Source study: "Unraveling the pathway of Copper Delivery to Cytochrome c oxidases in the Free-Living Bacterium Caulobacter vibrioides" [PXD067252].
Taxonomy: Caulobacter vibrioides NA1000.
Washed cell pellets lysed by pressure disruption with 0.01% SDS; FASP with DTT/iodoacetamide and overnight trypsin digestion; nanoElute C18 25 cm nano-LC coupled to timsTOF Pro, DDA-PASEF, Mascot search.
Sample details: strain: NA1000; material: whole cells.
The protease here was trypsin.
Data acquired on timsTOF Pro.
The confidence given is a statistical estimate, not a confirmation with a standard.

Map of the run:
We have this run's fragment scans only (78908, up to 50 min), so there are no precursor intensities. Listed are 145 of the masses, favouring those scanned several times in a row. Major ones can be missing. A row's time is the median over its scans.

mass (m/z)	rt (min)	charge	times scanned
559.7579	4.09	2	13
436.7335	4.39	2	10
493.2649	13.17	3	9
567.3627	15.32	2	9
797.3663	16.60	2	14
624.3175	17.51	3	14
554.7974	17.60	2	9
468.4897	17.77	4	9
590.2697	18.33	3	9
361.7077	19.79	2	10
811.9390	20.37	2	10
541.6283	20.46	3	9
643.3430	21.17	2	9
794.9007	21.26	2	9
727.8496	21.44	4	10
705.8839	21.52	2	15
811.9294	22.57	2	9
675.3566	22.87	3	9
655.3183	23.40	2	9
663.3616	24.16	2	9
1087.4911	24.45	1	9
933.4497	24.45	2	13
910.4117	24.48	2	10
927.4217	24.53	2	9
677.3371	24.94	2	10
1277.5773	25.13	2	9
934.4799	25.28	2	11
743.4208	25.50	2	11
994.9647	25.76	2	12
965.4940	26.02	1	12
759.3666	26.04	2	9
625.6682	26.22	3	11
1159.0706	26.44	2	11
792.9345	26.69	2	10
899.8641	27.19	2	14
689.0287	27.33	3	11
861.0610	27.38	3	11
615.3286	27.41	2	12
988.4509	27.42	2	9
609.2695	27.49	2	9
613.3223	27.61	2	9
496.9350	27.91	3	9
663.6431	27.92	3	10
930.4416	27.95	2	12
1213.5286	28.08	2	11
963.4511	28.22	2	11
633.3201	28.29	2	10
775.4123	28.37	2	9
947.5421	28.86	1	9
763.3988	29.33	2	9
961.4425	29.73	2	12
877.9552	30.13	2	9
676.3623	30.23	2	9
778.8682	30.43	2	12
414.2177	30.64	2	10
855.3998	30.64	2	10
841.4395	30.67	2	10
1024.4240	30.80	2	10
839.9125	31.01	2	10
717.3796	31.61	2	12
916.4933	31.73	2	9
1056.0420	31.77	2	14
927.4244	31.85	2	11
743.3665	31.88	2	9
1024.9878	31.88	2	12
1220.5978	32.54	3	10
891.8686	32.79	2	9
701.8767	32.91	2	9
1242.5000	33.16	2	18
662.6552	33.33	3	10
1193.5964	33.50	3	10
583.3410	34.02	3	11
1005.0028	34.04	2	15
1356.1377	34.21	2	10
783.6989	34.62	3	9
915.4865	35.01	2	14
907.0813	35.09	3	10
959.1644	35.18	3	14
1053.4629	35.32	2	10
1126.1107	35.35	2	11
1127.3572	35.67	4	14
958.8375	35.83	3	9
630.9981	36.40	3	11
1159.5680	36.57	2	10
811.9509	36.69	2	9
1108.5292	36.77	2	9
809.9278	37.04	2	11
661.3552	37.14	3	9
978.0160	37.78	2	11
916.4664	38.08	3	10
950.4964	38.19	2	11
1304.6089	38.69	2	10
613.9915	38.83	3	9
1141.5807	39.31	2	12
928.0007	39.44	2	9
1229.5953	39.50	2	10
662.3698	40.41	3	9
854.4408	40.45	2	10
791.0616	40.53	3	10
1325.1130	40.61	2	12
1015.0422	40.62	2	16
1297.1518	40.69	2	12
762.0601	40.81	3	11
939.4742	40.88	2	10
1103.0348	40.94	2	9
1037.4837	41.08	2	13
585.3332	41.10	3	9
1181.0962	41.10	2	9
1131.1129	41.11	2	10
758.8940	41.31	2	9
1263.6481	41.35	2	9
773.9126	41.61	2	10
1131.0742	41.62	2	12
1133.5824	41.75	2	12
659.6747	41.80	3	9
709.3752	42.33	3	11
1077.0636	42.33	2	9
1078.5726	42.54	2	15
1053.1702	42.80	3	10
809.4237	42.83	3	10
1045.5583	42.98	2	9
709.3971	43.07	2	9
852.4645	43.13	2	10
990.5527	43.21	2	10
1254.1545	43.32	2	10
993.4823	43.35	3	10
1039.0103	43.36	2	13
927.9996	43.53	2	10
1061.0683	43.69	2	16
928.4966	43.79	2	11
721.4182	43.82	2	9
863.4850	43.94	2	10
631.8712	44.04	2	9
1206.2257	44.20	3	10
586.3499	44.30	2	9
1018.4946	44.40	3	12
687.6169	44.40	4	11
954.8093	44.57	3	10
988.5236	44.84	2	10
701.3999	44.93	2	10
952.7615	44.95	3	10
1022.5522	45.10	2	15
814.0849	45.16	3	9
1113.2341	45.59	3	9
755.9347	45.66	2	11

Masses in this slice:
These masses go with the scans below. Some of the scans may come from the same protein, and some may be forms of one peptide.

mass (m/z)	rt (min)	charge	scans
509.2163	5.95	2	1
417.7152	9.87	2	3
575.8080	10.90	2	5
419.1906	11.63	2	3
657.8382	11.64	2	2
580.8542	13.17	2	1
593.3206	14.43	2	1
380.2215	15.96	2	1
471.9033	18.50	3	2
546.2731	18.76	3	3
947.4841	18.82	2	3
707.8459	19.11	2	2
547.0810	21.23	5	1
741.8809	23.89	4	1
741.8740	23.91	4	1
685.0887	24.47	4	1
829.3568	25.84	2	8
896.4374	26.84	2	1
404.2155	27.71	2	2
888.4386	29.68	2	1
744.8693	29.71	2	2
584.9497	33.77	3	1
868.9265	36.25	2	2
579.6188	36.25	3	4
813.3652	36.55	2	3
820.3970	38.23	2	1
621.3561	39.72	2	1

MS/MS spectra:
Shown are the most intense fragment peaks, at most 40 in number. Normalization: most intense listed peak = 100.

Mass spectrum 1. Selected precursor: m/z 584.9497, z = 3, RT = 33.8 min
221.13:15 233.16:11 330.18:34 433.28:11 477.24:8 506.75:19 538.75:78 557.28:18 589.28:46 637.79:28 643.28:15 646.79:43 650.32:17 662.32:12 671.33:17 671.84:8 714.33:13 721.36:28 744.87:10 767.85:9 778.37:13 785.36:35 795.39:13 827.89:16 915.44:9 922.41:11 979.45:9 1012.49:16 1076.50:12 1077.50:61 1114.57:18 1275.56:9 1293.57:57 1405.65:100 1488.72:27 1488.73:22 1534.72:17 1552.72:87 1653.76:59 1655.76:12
Fragment assignments: 643.28 (y5) | 714.33 (y6) | 785.36 (y7) | 922.41 (y8) | 979.45 (y9) | 1076.50 (y10) | 538.75 (y10(2+)) | 589.28 (y11(2+)) | 646.79 (y12(2+)) | 1405.65 (y13) | 1552.72 (y14) | 1653.76 (y15) | 721.36 (y7-CH4SO) | 915.44 (y9-CH4SO) | 1012.49 (y10-CH4SO) | 506.75 (y10-CH4SO(2+)) | 1275.56 (y12-NH3) | 637.79 (y12-H2O(2+)) | 1488.72 (y14-CH4SO) | 1534.72 (y14-H2O) | 767.85 (y14-H2O(2+)) | 330.18 (b3-H2O) | 477.24 (TFLD internal)
Ranking:
- VTFLDTPGHAAFSSM(ox)R	0.99

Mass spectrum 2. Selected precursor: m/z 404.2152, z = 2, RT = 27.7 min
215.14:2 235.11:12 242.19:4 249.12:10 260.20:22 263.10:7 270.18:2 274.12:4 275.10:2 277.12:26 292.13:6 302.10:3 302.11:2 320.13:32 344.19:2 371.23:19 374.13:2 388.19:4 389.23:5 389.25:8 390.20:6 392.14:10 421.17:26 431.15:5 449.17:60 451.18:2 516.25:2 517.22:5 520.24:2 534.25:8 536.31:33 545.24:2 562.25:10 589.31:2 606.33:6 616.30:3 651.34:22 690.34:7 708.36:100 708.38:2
Fragment assignments: 260.20 (y2) | 389.23 (y3) | 536.31 (y4) | 651.34 (y5) | 708.36 (y6) | 242.19 (y2-H2O) | 371.23 (y3-H2O) | 690.34 (y6-H2O) | 249.12 (FE-CO internal) | 277.12 (FE internal) | 320.13 (GDF internal) | 392.14 (DFE internal) | 449.17 (GDFE internal)
Ranking:
- VGDFEIK	0.99

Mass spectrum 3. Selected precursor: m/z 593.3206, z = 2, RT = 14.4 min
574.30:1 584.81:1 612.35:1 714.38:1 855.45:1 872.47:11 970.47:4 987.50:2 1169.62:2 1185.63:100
Fragment assignments: 574.30 (y5) | 872.47 (y8) | 987.50 (y9) | 612.35 (b6) | 855.45 (y8-NH3) | 970.47 (y9-NH3) | 584.81 (precursor-NH3(2+)) | 1185.63 (precursor)
Ranking:
- VVDAAREAQAR	0.90

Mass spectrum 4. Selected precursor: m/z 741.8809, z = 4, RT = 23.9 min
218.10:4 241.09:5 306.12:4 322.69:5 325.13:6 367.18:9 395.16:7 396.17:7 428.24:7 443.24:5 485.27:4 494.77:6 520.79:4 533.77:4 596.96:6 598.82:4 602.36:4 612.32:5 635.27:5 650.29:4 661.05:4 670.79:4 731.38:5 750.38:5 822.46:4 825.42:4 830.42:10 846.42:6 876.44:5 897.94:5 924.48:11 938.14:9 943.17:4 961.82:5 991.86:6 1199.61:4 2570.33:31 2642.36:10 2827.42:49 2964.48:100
Fragment assignments: 322.69 (y5(2+)) | 494.77 (y8(2+)) | 2570.33 (y27) | 2827.42 (y30) | 395.16 (b4) | 306.12 (b3-H2O) | 2964.48 (precursor)
Ranking:
- HGEAPAPRPAPPQGGGGGSAGGLSQEELRAR	0.60

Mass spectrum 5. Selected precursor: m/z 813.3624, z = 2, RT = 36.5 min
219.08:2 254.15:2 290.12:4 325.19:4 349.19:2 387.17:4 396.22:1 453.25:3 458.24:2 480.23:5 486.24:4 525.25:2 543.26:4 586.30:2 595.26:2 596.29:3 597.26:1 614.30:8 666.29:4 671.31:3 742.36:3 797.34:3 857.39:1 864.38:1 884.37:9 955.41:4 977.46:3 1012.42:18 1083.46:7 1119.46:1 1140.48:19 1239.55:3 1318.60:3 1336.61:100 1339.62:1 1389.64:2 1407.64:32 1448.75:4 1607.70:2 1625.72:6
Fragment assignments: 349.19 (y3) | 480.23 (y4) | 595.26 (y5) | 666.29 (y6) | 797.34 (y7) | 884.37 (y8) | 955.41 (y9) | 1012.42 (y10) | 1083.46 (y11) | 1140.48 (y12) | 1239.55 (y13) | 1336.61 (y14) | 1407.64 (y15) | 219.08 (b2) | 290.12 (b3) | 387.17 (b4) | 486.24 (b5) | 543.26 (b6) | 614.30 (b7) | 671.31 (b8) | 742.36 (b9) | 1318.60 (y14-H2O) | 1389.64 (y15-H2O) | 525.25 (b6-H2O) | 596.29 (b7-H2O) | 458.24 (a5) | 586.30 (a7) | 1625.72 (precursor) | 254.15 (PVG internal) | 325.19 (APVG internal) | 453.25 (PVGAGA internal)
Ranking:
- SMAPVGAGASMADMMAK	0.99

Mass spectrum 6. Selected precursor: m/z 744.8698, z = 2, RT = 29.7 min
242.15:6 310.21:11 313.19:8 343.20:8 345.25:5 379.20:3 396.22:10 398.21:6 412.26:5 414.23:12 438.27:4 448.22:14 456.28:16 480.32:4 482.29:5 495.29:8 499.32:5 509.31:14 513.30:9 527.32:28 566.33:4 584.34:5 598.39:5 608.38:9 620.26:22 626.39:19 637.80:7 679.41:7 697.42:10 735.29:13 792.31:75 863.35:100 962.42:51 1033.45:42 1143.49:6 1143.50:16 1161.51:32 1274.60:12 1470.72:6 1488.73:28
Fragment assignments: 448.22 (y4) | 620.26 (y6) | 735.29 (y7) | 792.31 (y8) | 863.35 (y9) | 962.42 (y10) | 1033.45 (y11) | 1161.51 (y12) | 1274.60 (y13) | 637.80 (y13(2+)) | 456.28 (b4) | 527.32 (b5) | 626.39 (b6) | 697.42 (b7) | 1143.50 (y12-H2O) | 310.21 (b3-H2O) | 438.27 (b4-H2O) | 509.31 (b5-H2O) | 608.38 (b6-H2O) | 679.41 (b7-H2O) | 499.32 (a5) | 598.39 (a6) | 1488.73 (precursor) | 242.15 (IQ internal) | 313.19 (IQA internal) | 343.20 (TIQ internal) | 412.26 (IQAV internal) | 414.23 (TIQA internal)
Ranking:
- LTIQAVAGDGDSADR	0.99

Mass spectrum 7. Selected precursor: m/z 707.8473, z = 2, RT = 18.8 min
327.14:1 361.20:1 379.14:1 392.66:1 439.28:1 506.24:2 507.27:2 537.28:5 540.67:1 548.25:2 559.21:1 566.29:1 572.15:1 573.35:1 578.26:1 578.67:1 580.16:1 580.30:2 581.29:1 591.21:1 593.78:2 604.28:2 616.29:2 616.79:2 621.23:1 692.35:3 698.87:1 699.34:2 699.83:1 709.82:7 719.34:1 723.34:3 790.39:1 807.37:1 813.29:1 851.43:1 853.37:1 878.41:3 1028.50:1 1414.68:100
Fragment assignments: 507.27 (y4) | 692.35 (y6) | 807.37 (y7) | 878.41 (y8) | 537.28 (b5) | 723.34 (b7) | 604.28 (y5-NH3) | 548.25 (b11-NH3(2+)) | 699.34 (precursor-NH3(2+)) | 1414.68 (precursor)
Ranking:
- APRPDAN(deam)ANFGQR	0.75

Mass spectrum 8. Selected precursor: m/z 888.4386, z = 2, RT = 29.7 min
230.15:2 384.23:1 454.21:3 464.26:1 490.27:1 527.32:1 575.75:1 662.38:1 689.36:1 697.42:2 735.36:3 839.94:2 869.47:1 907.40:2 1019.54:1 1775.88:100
Compared with scan 6, this peptide measures about 287.14 Da heavier. The peaks in common include that scan's b5 and b7. Moved by the same mass: that scan's y4 to 735.36 (y6 here), y6 to 907.40 (y8 here).
Fragment assignments: 735.36 (y6) | 907.40 (y8) | 454.21 (y8(2+)) | 575.75 (y11(2+)) | 527.32 (b5) | 697.42 (b7) | 869.47 (b9)
Ranking:
- LTIQAVAGDGDSADRMR	0.90

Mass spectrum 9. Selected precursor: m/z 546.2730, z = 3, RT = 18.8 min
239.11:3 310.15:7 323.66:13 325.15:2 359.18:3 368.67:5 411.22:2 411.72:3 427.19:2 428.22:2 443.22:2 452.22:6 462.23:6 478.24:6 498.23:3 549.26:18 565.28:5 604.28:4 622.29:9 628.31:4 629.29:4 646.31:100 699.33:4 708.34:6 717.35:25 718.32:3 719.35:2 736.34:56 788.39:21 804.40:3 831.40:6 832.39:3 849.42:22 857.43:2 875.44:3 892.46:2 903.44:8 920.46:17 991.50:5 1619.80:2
Fragment assignments: 462.23 (y4) | 549.26 (y5) | 646.31 (y6) | 323.66 (y6(2+)) | 717.35 (y7) | 359.18 (y7(2+)) | 788.39 (y8) | 239.11 (b2) | 310.15 (b3) | 478.24 (b5) | 565.28 (b6) | 622.29 (b7) | 736.34 (b8) | 368.67 (b8(2+)) | 849.42 (b9) | 920.46 (b10) | 991.50 (b11) | 628.31 (y6-H2O) | 629.29 (y6-NH3) | 604.28 (b7-H2O) | 832.39 (b9-NH3) | 452.22 (b10-NH3(2+)) | 708.34 (a8) | 892.46 (a10) | 427.19 (PASGN internal)
Ranking:
- THAPASGNLAAPSSAER	0.99

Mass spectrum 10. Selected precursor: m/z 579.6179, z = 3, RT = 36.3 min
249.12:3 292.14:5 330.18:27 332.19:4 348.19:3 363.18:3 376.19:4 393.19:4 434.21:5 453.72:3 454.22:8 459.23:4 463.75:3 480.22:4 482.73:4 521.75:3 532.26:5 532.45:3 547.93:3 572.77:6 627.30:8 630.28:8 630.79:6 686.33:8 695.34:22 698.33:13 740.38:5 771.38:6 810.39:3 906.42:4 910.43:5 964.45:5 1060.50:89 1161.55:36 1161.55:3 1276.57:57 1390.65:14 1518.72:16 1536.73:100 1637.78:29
Against scan 1, this peptide measures about 16.00 Da lighter. Moved by the same mass: that scan's y5 to 627.30, y6 to 698.33, y8 to 906.42, y10 to 1060.50, y14 to 1536.73.
Fragment assignments: 393.19 (y3) | 480.22 (y4) | 627.30 (y5) | 698.33 (y6) | 906.42 (y8) | 453.72 (y8(2+)) | 1060.50 (y10) | 1161.55 (y11) | 1276.57 (y12) | 695.34 (y13(2+)) | 1536.73 (y14) | 1637.78 (y15) | 348.19 (b3) | 521.75 (y10-H2O(2+)) | 572.77 (y11-NH3(2+)) | 630.28 (y12-NH3(2+)) | 686.33 (y13-H2O(2+)) | 1518.72 (y14-H2O) | 810.39 (y15-H2O(2+)) | 330.18 (b3-H2O) | 249.12 (TF internal) | 292.14 (PGH internal) | 363.18 (PGHA internal) | 434.21 (PGHAA internal)
Ranking:
- VTFLDTPGHAAFSSMR	0.75
- VTFLDTPGHAAFSAM(ox)R	0.25

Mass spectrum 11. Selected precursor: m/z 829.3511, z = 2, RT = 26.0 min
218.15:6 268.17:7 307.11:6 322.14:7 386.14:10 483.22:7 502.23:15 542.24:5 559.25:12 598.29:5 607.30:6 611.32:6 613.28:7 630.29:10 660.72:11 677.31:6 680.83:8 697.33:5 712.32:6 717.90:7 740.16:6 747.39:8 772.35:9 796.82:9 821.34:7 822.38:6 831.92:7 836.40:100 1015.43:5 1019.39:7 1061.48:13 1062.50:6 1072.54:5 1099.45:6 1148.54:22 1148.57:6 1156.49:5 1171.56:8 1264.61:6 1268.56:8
Fragment assignments: 218.15 (y2) | 1099.45 (y11) | 1156.49 (y12) | 712.32 (y15(2+)) | 502.23 (b5) | 559.25 (b6) | 630.29 (b7)
Ranking:
- SM(ox)APVGAGASMADMM(ox)AK	0.35
- SM(ox)APVGAGASM(ox)ADMMAK	0.30
- SM(ox)APVGAGASMADM(ox)MAK	0.25

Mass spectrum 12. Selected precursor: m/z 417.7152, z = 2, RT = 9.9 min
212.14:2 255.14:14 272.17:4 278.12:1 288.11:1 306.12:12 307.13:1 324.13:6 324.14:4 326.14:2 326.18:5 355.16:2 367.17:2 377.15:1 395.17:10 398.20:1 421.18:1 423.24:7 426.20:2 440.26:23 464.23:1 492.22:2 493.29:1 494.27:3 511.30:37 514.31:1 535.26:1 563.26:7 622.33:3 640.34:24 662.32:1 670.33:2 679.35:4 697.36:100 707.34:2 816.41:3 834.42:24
Fragment assignments: 272.17 (y2) | 440.26 (y4) | 511.30 (y5) | 640.34 (y6) | 697.36 (y7) | 324.13 (b3) | 395.17 (b4) | 492.22 (b5) | 563.26 (b6) | 255.14 (y2-NH3) | 326.18 (y3-NH3) | 423.24 (y4-NH3) | 494.27 (y5-NH3) | 622.33 (y6-H2O) | 679.35 (y7-H2O) | 306.12 (b3-H2O) | 377.15 (b4-H2O) | 535.26 (a6) | 834.42 (precursor) | 355.16 (GEAP internal)
Ranking:
- HGEAPAPR	0.99

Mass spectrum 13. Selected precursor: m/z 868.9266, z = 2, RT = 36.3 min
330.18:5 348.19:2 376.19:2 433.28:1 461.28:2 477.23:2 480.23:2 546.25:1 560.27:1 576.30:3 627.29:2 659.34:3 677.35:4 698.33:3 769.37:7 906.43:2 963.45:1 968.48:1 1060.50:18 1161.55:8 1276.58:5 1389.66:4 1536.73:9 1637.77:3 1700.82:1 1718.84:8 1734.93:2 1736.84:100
Against scan 1, this peptide measures about 15.99 Da lighter. Moved by the same mass: that scan's y5 to 627.29, y6 to 698.33, y7 to 769.37, y8 to 906.43, y9 to 963.45.
Fragment assignments: 480.23 (y4) | 627.29 (y5) | 698.33 (y6) | 769.37 (y7) | 906.43 (y8) | 963.45 (y9) | 1060.50 (y10) | 1161.55 (y11) | 1276.58 (y12) | 1389.66 (y13) | 1536.73 (y14) | 1637.77 (y15) | 348.19 (b3) | 461.28 (b4) | 576.30 (b5) | 677.35 (b6) | 968.48 (b9) | 330.18 (b3-H2O) | 659.34 (b6-H2O) | 433.28 (a4) | 1736.84 (precursor) | 376.19 (FLD internal) | 477.23 (TFLD internal)
Ranking:
- VTFLDTPGHAAFSSMR	0.75
- VTFLDTPGHAAFSAM(ox)R	0.25

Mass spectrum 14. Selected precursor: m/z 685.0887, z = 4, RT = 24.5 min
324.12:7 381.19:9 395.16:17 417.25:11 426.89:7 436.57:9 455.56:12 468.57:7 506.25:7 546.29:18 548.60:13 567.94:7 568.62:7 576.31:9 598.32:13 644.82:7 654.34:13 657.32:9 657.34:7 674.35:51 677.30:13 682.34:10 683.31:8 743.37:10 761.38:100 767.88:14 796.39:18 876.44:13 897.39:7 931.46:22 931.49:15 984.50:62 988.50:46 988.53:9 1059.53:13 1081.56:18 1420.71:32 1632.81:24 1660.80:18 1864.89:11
Fragment assignments: 417.25 (y3) | 546.29 (y4) | 674.35 (y5) | 761.38 (y6) | 381.19 (y6(2+)) | 931.49 (y8) | 988.50 (y9) | 1059.53 (y10) | 395.16 (b4) | 984.50 (b10) | 1081.56 (b11) | 682.34 (b14(2+)) | 1420.71 (b15) | 767.88 (b17(2+)) | 796.39 (b18(2+)) | 657.32 (y5-NH3) | 743.37 (y6-H2O) | 644.82 (b13-H2O(2+)) | 1660.80 (b19-H2O)
Ranking:
- HGEAPAPRPAPPQGGGGGSAGGLSQEELR	0.99

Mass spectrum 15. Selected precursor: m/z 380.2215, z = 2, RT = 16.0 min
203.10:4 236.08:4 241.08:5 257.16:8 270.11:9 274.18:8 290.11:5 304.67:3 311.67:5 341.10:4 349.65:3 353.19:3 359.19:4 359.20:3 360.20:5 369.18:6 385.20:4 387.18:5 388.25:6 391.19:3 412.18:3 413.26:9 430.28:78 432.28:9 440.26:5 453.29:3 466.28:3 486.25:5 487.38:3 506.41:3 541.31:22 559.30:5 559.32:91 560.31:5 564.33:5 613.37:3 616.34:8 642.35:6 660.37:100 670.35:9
Fragment assignments: 274.18 (y2) | 430.28 (y4) | 559.32 (y5) | 660.37 (y6) | 387.18 (b4) | 486.25 (b5) | 257.16 (y2-NH3) | 413.26 (y4-NH3) | 541.31 (y5-H2O) | 642.35 (y6-H2O) | 359.19 (a4) | 385.20 (EGVV internal)
Ranking:
- VTEGVVR	0.99

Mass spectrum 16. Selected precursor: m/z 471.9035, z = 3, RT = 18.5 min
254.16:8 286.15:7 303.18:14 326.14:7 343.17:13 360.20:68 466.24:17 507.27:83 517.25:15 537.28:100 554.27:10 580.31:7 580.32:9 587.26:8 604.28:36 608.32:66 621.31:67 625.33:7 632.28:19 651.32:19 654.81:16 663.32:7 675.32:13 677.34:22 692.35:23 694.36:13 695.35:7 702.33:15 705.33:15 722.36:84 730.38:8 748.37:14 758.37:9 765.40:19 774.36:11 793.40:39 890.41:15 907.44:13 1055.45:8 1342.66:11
Fragment assignments: 303.18 (y2) | 360.20 (y3) | 507.27 (y4) | 621.31 (y5) | 692.35 (y6) | 1342.66 (y12) | 537.28 (b5) | 608.32 (b6) | 722.36 (b7) | 793.40 (b8) | 907.44 (b9) | 286.15 (y2-NH3) | 343.17 (y3-NH3) | 604.28 (y5-NH3) | 675.32 (y6-NH3) | 663.32 (y12-NH3(2+)) | 705.33 (b7-NH3) | 890.41 (b9-NH3) | 580.32 (a6) | 694.36 (a7) | 765.40 (a8) | 254.16 (PR internal) | 466.24 (PRPD internal) | 651.32 (PRPDAN internal)
Ranking:
- APRPDANANFGQR	0.99

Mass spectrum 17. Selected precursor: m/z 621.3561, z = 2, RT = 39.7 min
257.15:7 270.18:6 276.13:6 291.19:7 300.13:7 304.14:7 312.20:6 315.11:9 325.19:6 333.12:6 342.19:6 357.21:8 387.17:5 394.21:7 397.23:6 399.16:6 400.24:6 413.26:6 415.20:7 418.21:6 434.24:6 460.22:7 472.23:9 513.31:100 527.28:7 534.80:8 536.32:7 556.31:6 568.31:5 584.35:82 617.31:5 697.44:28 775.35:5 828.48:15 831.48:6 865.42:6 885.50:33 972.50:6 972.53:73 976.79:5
Fragment assignments: 513.31 (y4) | 584.35 (y5) | 697.44 (y6) | 828.48 (y7) | 885.50 (y8) | 972.53 (y9) | 270.18 (b3) | 357.21 (b4) | 534.80 (y10-NH3(2+))
Ranking:
- GVLSGMLAPIQR	0.99

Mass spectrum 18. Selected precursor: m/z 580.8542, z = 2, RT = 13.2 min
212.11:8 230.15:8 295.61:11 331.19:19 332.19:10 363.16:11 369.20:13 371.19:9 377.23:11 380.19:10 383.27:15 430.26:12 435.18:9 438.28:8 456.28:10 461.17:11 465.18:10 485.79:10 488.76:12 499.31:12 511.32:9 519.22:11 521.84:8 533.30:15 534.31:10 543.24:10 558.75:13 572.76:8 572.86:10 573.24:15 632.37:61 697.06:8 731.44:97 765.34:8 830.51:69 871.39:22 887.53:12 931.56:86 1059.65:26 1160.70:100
Fragment assignments: 533.30 (y4) | 632.37 (y5) | 731.44 (y6) | 830.51 (y7) | 931.56 (y8) | 1059.65 (y9) | 230.15 (b2) | 331.19 (b3) | 430.26 (b4) | 511.32 (b5-H2O) | 1160.70 (precursor)
Ranking:
- TKTVVVETKR	0.99

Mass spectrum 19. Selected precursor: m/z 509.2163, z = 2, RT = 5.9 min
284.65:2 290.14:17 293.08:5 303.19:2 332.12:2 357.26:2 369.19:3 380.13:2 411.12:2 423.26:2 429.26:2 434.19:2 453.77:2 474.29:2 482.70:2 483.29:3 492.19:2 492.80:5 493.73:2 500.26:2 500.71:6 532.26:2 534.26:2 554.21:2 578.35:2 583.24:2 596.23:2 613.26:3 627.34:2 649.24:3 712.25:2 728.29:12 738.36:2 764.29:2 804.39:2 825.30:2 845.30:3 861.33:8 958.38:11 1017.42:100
Fragment assignments: 290.14 (y2) | 649.24 (y5) | 861.33 (y7) | 369.19 (b3) | 613.26 (b5) | 728.29 (b6) | 596.23 (b5-NH3) | 825.30 (b7-H2O) | 500.71 (precursor-NH3(2+)) | 1017.42 (precursor)
Ranking:
- RPDEDDDR	0.98

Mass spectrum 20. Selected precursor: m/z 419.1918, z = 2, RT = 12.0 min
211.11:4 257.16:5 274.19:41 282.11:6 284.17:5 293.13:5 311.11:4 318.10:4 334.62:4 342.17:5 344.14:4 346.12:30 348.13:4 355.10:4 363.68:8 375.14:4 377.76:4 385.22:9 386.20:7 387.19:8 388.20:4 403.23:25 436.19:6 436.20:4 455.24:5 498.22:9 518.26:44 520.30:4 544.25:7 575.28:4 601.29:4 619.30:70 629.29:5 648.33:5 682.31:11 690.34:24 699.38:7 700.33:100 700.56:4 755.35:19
Fragment assignments: 274.19 (y2) | 403.23 (y3) | 518.26 (y4) | 619.30 (y5) | 690.34 (y6) | 257.16 (y2-NH3) | 385.22 (y3-H2O) | 386.20 (y3-NH3) | 601.29 (y5-H2O) | 387.19 (precursor-CH4SO(2+)) | 344.14 (DEV internal) | 346.12 (TDE internal)
Ranking:
- M(ox)ATDEVR	0.99

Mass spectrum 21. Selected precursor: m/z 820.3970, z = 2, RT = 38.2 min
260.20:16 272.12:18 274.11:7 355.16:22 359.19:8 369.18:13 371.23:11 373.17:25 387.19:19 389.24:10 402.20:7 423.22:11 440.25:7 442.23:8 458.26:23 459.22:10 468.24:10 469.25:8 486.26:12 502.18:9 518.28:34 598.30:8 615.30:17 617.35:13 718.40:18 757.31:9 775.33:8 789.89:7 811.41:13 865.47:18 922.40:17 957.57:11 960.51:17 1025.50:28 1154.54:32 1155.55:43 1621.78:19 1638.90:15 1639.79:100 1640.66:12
Fragment assignments: 260.20 (y2) | 389.24 (y3) | 518.28 (y4) | 617.35 (y5) | 718.40 (y6) | 865.47 (y7) | 1025.50 (y8) | 1154.54 (y9) | 272.12 (b3) | 373.17 (b4) | 486.26 (b5) | 615.30 (b6) | 775.33 (b7) | 922.40 (b8) | 371.23 (y3-H2O) | 355.16 (b4-H2O) | 468.24 (b5-H2O) | 757.31 (b7-H2O) | 458.26 (a5) | 1639.79 (precursor) | 274.11 (GDT internal) | 387.19 (GDTI internal) | 1155.55 (y9 M+1)
Ranking:
- VGDTIEC(cam)FTVEEIK	0.99

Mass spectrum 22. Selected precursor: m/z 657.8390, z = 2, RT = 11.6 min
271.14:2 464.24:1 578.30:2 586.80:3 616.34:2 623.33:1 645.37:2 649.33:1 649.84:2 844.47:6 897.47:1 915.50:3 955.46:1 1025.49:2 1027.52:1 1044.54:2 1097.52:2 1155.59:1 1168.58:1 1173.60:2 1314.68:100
Fragment assignments: 645.37 (y6) | 844.47 (y8) | 915.50 (y9) | 1044.54 (y10) | 586.80 (y11(2+)) | 271.14 (b3) | 955.46 (b9) | 1097.52 (b11) | 1168.58 (b12) | 1027.52 (y10-NH3) | 1155.59 (y11-NH3) | 578.30 (y11-NH3(2+)) | 649.33 (precursor-NH3(2+)) | 1314.68 (precursor)
Ranking:
- AAQEAAQREAAAK	0.99

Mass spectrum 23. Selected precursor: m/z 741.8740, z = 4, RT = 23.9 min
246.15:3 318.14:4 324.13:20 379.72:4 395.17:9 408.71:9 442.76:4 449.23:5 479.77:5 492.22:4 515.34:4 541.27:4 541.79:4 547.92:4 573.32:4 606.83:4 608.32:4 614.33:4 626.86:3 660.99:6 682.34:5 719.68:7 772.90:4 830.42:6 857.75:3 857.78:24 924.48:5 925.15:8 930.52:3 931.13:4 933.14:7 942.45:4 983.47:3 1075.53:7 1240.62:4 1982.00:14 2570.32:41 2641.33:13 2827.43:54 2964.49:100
Relative to scan 12, this peptide measures about 2130.05 Da heavier. Shared peaks include that scan's b3, b4 and b5. Shifted by that mass: that scan's y4 to 2570.32 (y27 here), y5 to 2641.33 (y28 here), y7 to 2827.43 (y30 here).
Fragment assignments: 246.15 (y2) | 515.34 (y4) | 608.32 (y11(2+)) | 772.90 (y16(2+)) | 942.45 (y20(2+)) | 660.99 (y21(3+)) | 2570.32 (y27) | 2641.33 (y28) | 2827.43 (y30) | 324.13 (b3) | 395.17 (b4) | 492.22 (b5) | 408.71 (b8(2+)) | 541.27 (b11(2+)) | 682.34 (b14(2+))
Ranking:
- HGEAPAPRPAPPQGGGGGSAGGLSQEELRAR	0.90

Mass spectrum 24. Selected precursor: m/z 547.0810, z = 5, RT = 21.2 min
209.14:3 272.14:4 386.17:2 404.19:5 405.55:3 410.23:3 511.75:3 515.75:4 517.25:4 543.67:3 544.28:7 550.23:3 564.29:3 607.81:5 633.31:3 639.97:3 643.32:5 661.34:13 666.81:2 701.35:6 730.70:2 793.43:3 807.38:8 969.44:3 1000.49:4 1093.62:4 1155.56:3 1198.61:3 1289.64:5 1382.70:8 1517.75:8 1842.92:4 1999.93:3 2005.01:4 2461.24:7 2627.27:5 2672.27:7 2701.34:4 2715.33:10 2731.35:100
Fragment assignments: 564.29 (y4) | 661.34 (y5) | 607.81 (y10(2+)) | 405.55 (y10(3+)) | 643.32 (y11(2+)) | 1382.70 (y12) | 2005.01 (y17) | 272.14 (b2) | 515.75 (b9(2+)) | 1517.75 (b13) | 666.81 (b11-NH3(2+)) | 543.67 (precursor-NH3(5+)) | 2731.35 (precursor)
Ranking:
- RDDRPSTTTYRPAPQGDRPFNQR	0.90

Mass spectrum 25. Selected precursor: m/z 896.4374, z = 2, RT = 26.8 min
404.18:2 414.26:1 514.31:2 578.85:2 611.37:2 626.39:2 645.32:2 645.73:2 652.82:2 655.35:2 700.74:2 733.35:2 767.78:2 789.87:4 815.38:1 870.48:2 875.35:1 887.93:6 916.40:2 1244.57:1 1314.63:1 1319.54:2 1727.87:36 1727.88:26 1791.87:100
Fragment assignments: 626.39 (b6) | 1314.63 (b14) | 414.26 (y3-CH4SO) | 733.35 (y6-H2O) | 887.93 (precursor-NH3(2+)) | 1791.87 (precursor)
Ranking:
- LTIQAVAGDGDSADRM(ox)R	0.60

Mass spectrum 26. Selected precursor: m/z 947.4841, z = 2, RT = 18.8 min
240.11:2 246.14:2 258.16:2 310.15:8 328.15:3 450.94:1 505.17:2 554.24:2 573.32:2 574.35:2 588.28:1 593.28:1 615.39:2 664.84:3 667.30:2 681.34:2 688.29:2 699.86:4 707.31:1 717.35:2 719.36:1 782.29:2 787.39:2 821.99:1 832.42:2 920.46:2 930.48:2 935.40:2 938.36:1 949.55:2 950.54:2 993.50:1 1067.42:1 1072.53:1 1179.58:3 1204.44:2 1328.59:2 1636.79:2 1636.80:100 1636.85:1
Fragment assignments: 717.35 (y7) | 1072.53 (y11) | 699.86 (y15(2+)) | 1636.80 (y17) | 258.16 (b2) | 993.50 (b10) | 664.84 (b14-NH3(2+)) | 787.39 (b17-NH3(2+)) | 310.15 (THA internal)
Ranking:
- TRTHAPASGNLAAPSSAER	0.90

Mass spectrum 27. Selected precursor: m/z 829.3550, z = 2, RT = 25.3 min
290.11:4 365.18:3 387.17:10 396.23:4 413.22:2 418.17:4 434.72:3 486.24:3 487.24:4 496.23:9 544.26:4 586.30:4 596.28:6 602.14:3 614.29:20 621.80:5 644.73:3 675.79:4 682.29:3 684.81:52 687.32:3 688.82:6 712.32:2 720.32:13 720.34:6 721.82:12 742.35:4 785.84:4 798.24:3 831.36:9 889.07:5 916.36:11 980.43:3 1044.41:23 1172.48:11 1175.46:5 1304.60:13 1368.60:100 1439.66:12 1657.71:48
Compared with scan 5, this peptide measures about 31.99 Da heavier. Shared peaks include scan 5's b3, b4, b5, b7 and b9. Moved by the same mass: scan 5's y8 to 916.36, y10 to 1044.41, y12 to 1172.48, y14 to 1368.60, y15 to 1439.66.
Fragment assignments: 365.18 (y3) | 496.23 (y4) | 682.29 (y6) | 916.36 (y8) | 1044.41 (y10) | 1172.48 (y12) | 1368.60 (y14) | 684.81 (y14(2+)) | 1439.66 (y15) | 720.32 (y15(2+)) | 785.84 (y16(2+)) | 290.11 (b3) | 387.17 (b4) | 486.24 (b5) | 614.29 (b7) | 742.35 (b9) | 1304.60 (y14-CH4SO) | 675.79 (y14-H2O(2+)) | 596.28 (b7-H2O) | 586.30 (a7) | 1657.71 (precursor)
Ranking:
- SMAPVGAGASM(ox)ADMM(ox)AK	0.90
- SMAPVGAGASM(ox)ADM(ox)MAK	0.05

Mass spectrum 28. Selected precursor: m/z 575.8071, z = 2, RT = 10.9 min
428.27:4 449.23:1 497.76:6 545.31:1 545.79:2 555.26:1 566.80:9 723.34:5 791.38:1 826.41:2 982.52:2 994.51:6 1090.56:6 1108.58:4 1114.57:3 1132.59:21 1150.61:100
Fragment assignments: 428.27 (y3) | 826.41 (y7) | 982.52 (y8) | 723.34 (b7) | 566.80 (precursor-H2O(2+)) | 1150.61 (precursor)
Ranking:
- APRPEGDRPR	0.90

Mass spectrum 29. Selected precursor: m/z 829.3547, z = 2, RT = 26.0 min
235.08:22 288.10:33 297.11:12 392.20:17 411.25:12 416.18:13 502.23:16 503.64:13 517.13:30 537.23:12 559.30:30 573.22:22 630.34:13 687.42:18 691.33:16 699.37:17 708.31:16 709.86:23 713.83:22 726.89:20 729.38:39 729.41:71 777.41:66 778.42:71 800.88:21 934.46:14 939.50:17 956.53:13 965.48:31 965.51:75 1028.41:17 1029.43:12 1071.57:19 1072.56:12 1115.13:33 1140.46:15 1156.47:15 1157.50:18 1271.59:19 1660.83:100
Fragment assignments: 1028.41 (y10) | 1156.47 (y12) | 235.08 (b2) | 502.23 (b5) | 288.10 (b3-H2O)
Ranking:
- SM(ox)APVGAGASM(ox)ADMMAK	0.25
- SM(ox)APVGAGASMADM(ox)MAK	0.20
- SM(ox)APVGAGASMADMM(ox)AK	0.15

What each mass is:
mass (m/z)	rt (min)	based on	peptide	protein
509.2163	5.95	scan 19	RPDEDDDR	infB
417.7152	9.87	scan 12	HGEAPAPR	infB
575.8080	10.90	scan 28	APRPEGDRPR	infB
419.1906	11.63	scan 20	M(ox)ATDEVR	infB
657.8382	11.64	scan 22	AAQEAAQREAAAK	infB
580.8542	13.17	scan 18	TKTVVVETKR	infB
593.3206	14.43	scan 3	VVDAAREAQAR	infB
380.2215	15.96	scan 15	VTEGVVR	infB
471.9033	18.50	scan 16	APRPDANANFGQR	infB
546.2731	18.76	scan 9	THAPASGNLAAPSSAER	infB
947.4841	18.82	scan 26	TRTHAPASGNLAAPSSAER	infB
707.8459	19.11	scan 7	APRPDAN(deam)ANFGQR (uncertain)	infB, if the peptide is right
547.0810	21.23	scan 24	RDDRPSTTTYRPAPQGDRPFNQR	infB
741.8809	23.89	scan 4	HGEAPAPRPAPPQGGGGGSAGGLSQEELRAR (uncertain)	infB, if the peptide is right
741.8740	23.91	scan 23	HGEAPAPRPAPPQGGGGGSAGGLSQEELRAR	infB
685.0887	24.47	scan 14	HGEAPAPRPAPPQGGGGGSAGGLSQEELR	infB
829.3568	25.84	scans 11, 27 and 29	SMAPVGAGASM(ox)ADMM(ox)AK (site uncertain)	infB
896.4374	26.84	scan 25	LTIQAVAGDGDSADRM(ox)R (uncertain)	infB, if the peptide is right
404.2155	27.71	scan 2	VGDFEIK	Di-/tripeptide transporter (A0A0H3CBT4)
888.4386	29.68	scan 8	LTIQAVAGDGDSADRMR	infB
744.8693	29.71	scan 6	LTIQAVAGDGDSADR	infB
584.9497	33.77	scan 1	VTFLDTPGHAAFSSM(ox)R	infB
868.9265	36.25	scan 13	VTFLDTPGHAAFSSMR (uncertain)	infB, if the peptide is right
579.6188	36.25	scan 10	VTFLDTPGHAAFSSMR (uncertain)	infB, if the peptide is right
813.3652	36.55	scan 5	SMAPVGAGASMADMMAK	infB
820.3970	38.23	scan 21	VGDTIEC(cam)FTVEEIK	infB
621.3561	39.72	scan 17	GVLSGMLAPIQR	infB

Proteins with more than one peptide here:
- Scans 1, 3, 5, 6, 8, 9, 11, 12, 14, 15, 16, 17, 18, 19, 20, 21, 22, 23, 24, 26, 27 and 28: 20 peptides of Translation initiation factor IF-2 (infB, Q9AC25). These scans cover residues 39-67, 69-99, 102-112, 126-138, 214-259, 349-356, 380-396, 557-572, 782-798, 829-835, 898-909, 935-941 and 992-1005 of its 1009 residues. Scans 4, 7, 10, 13, 25 and 29 may belong here too.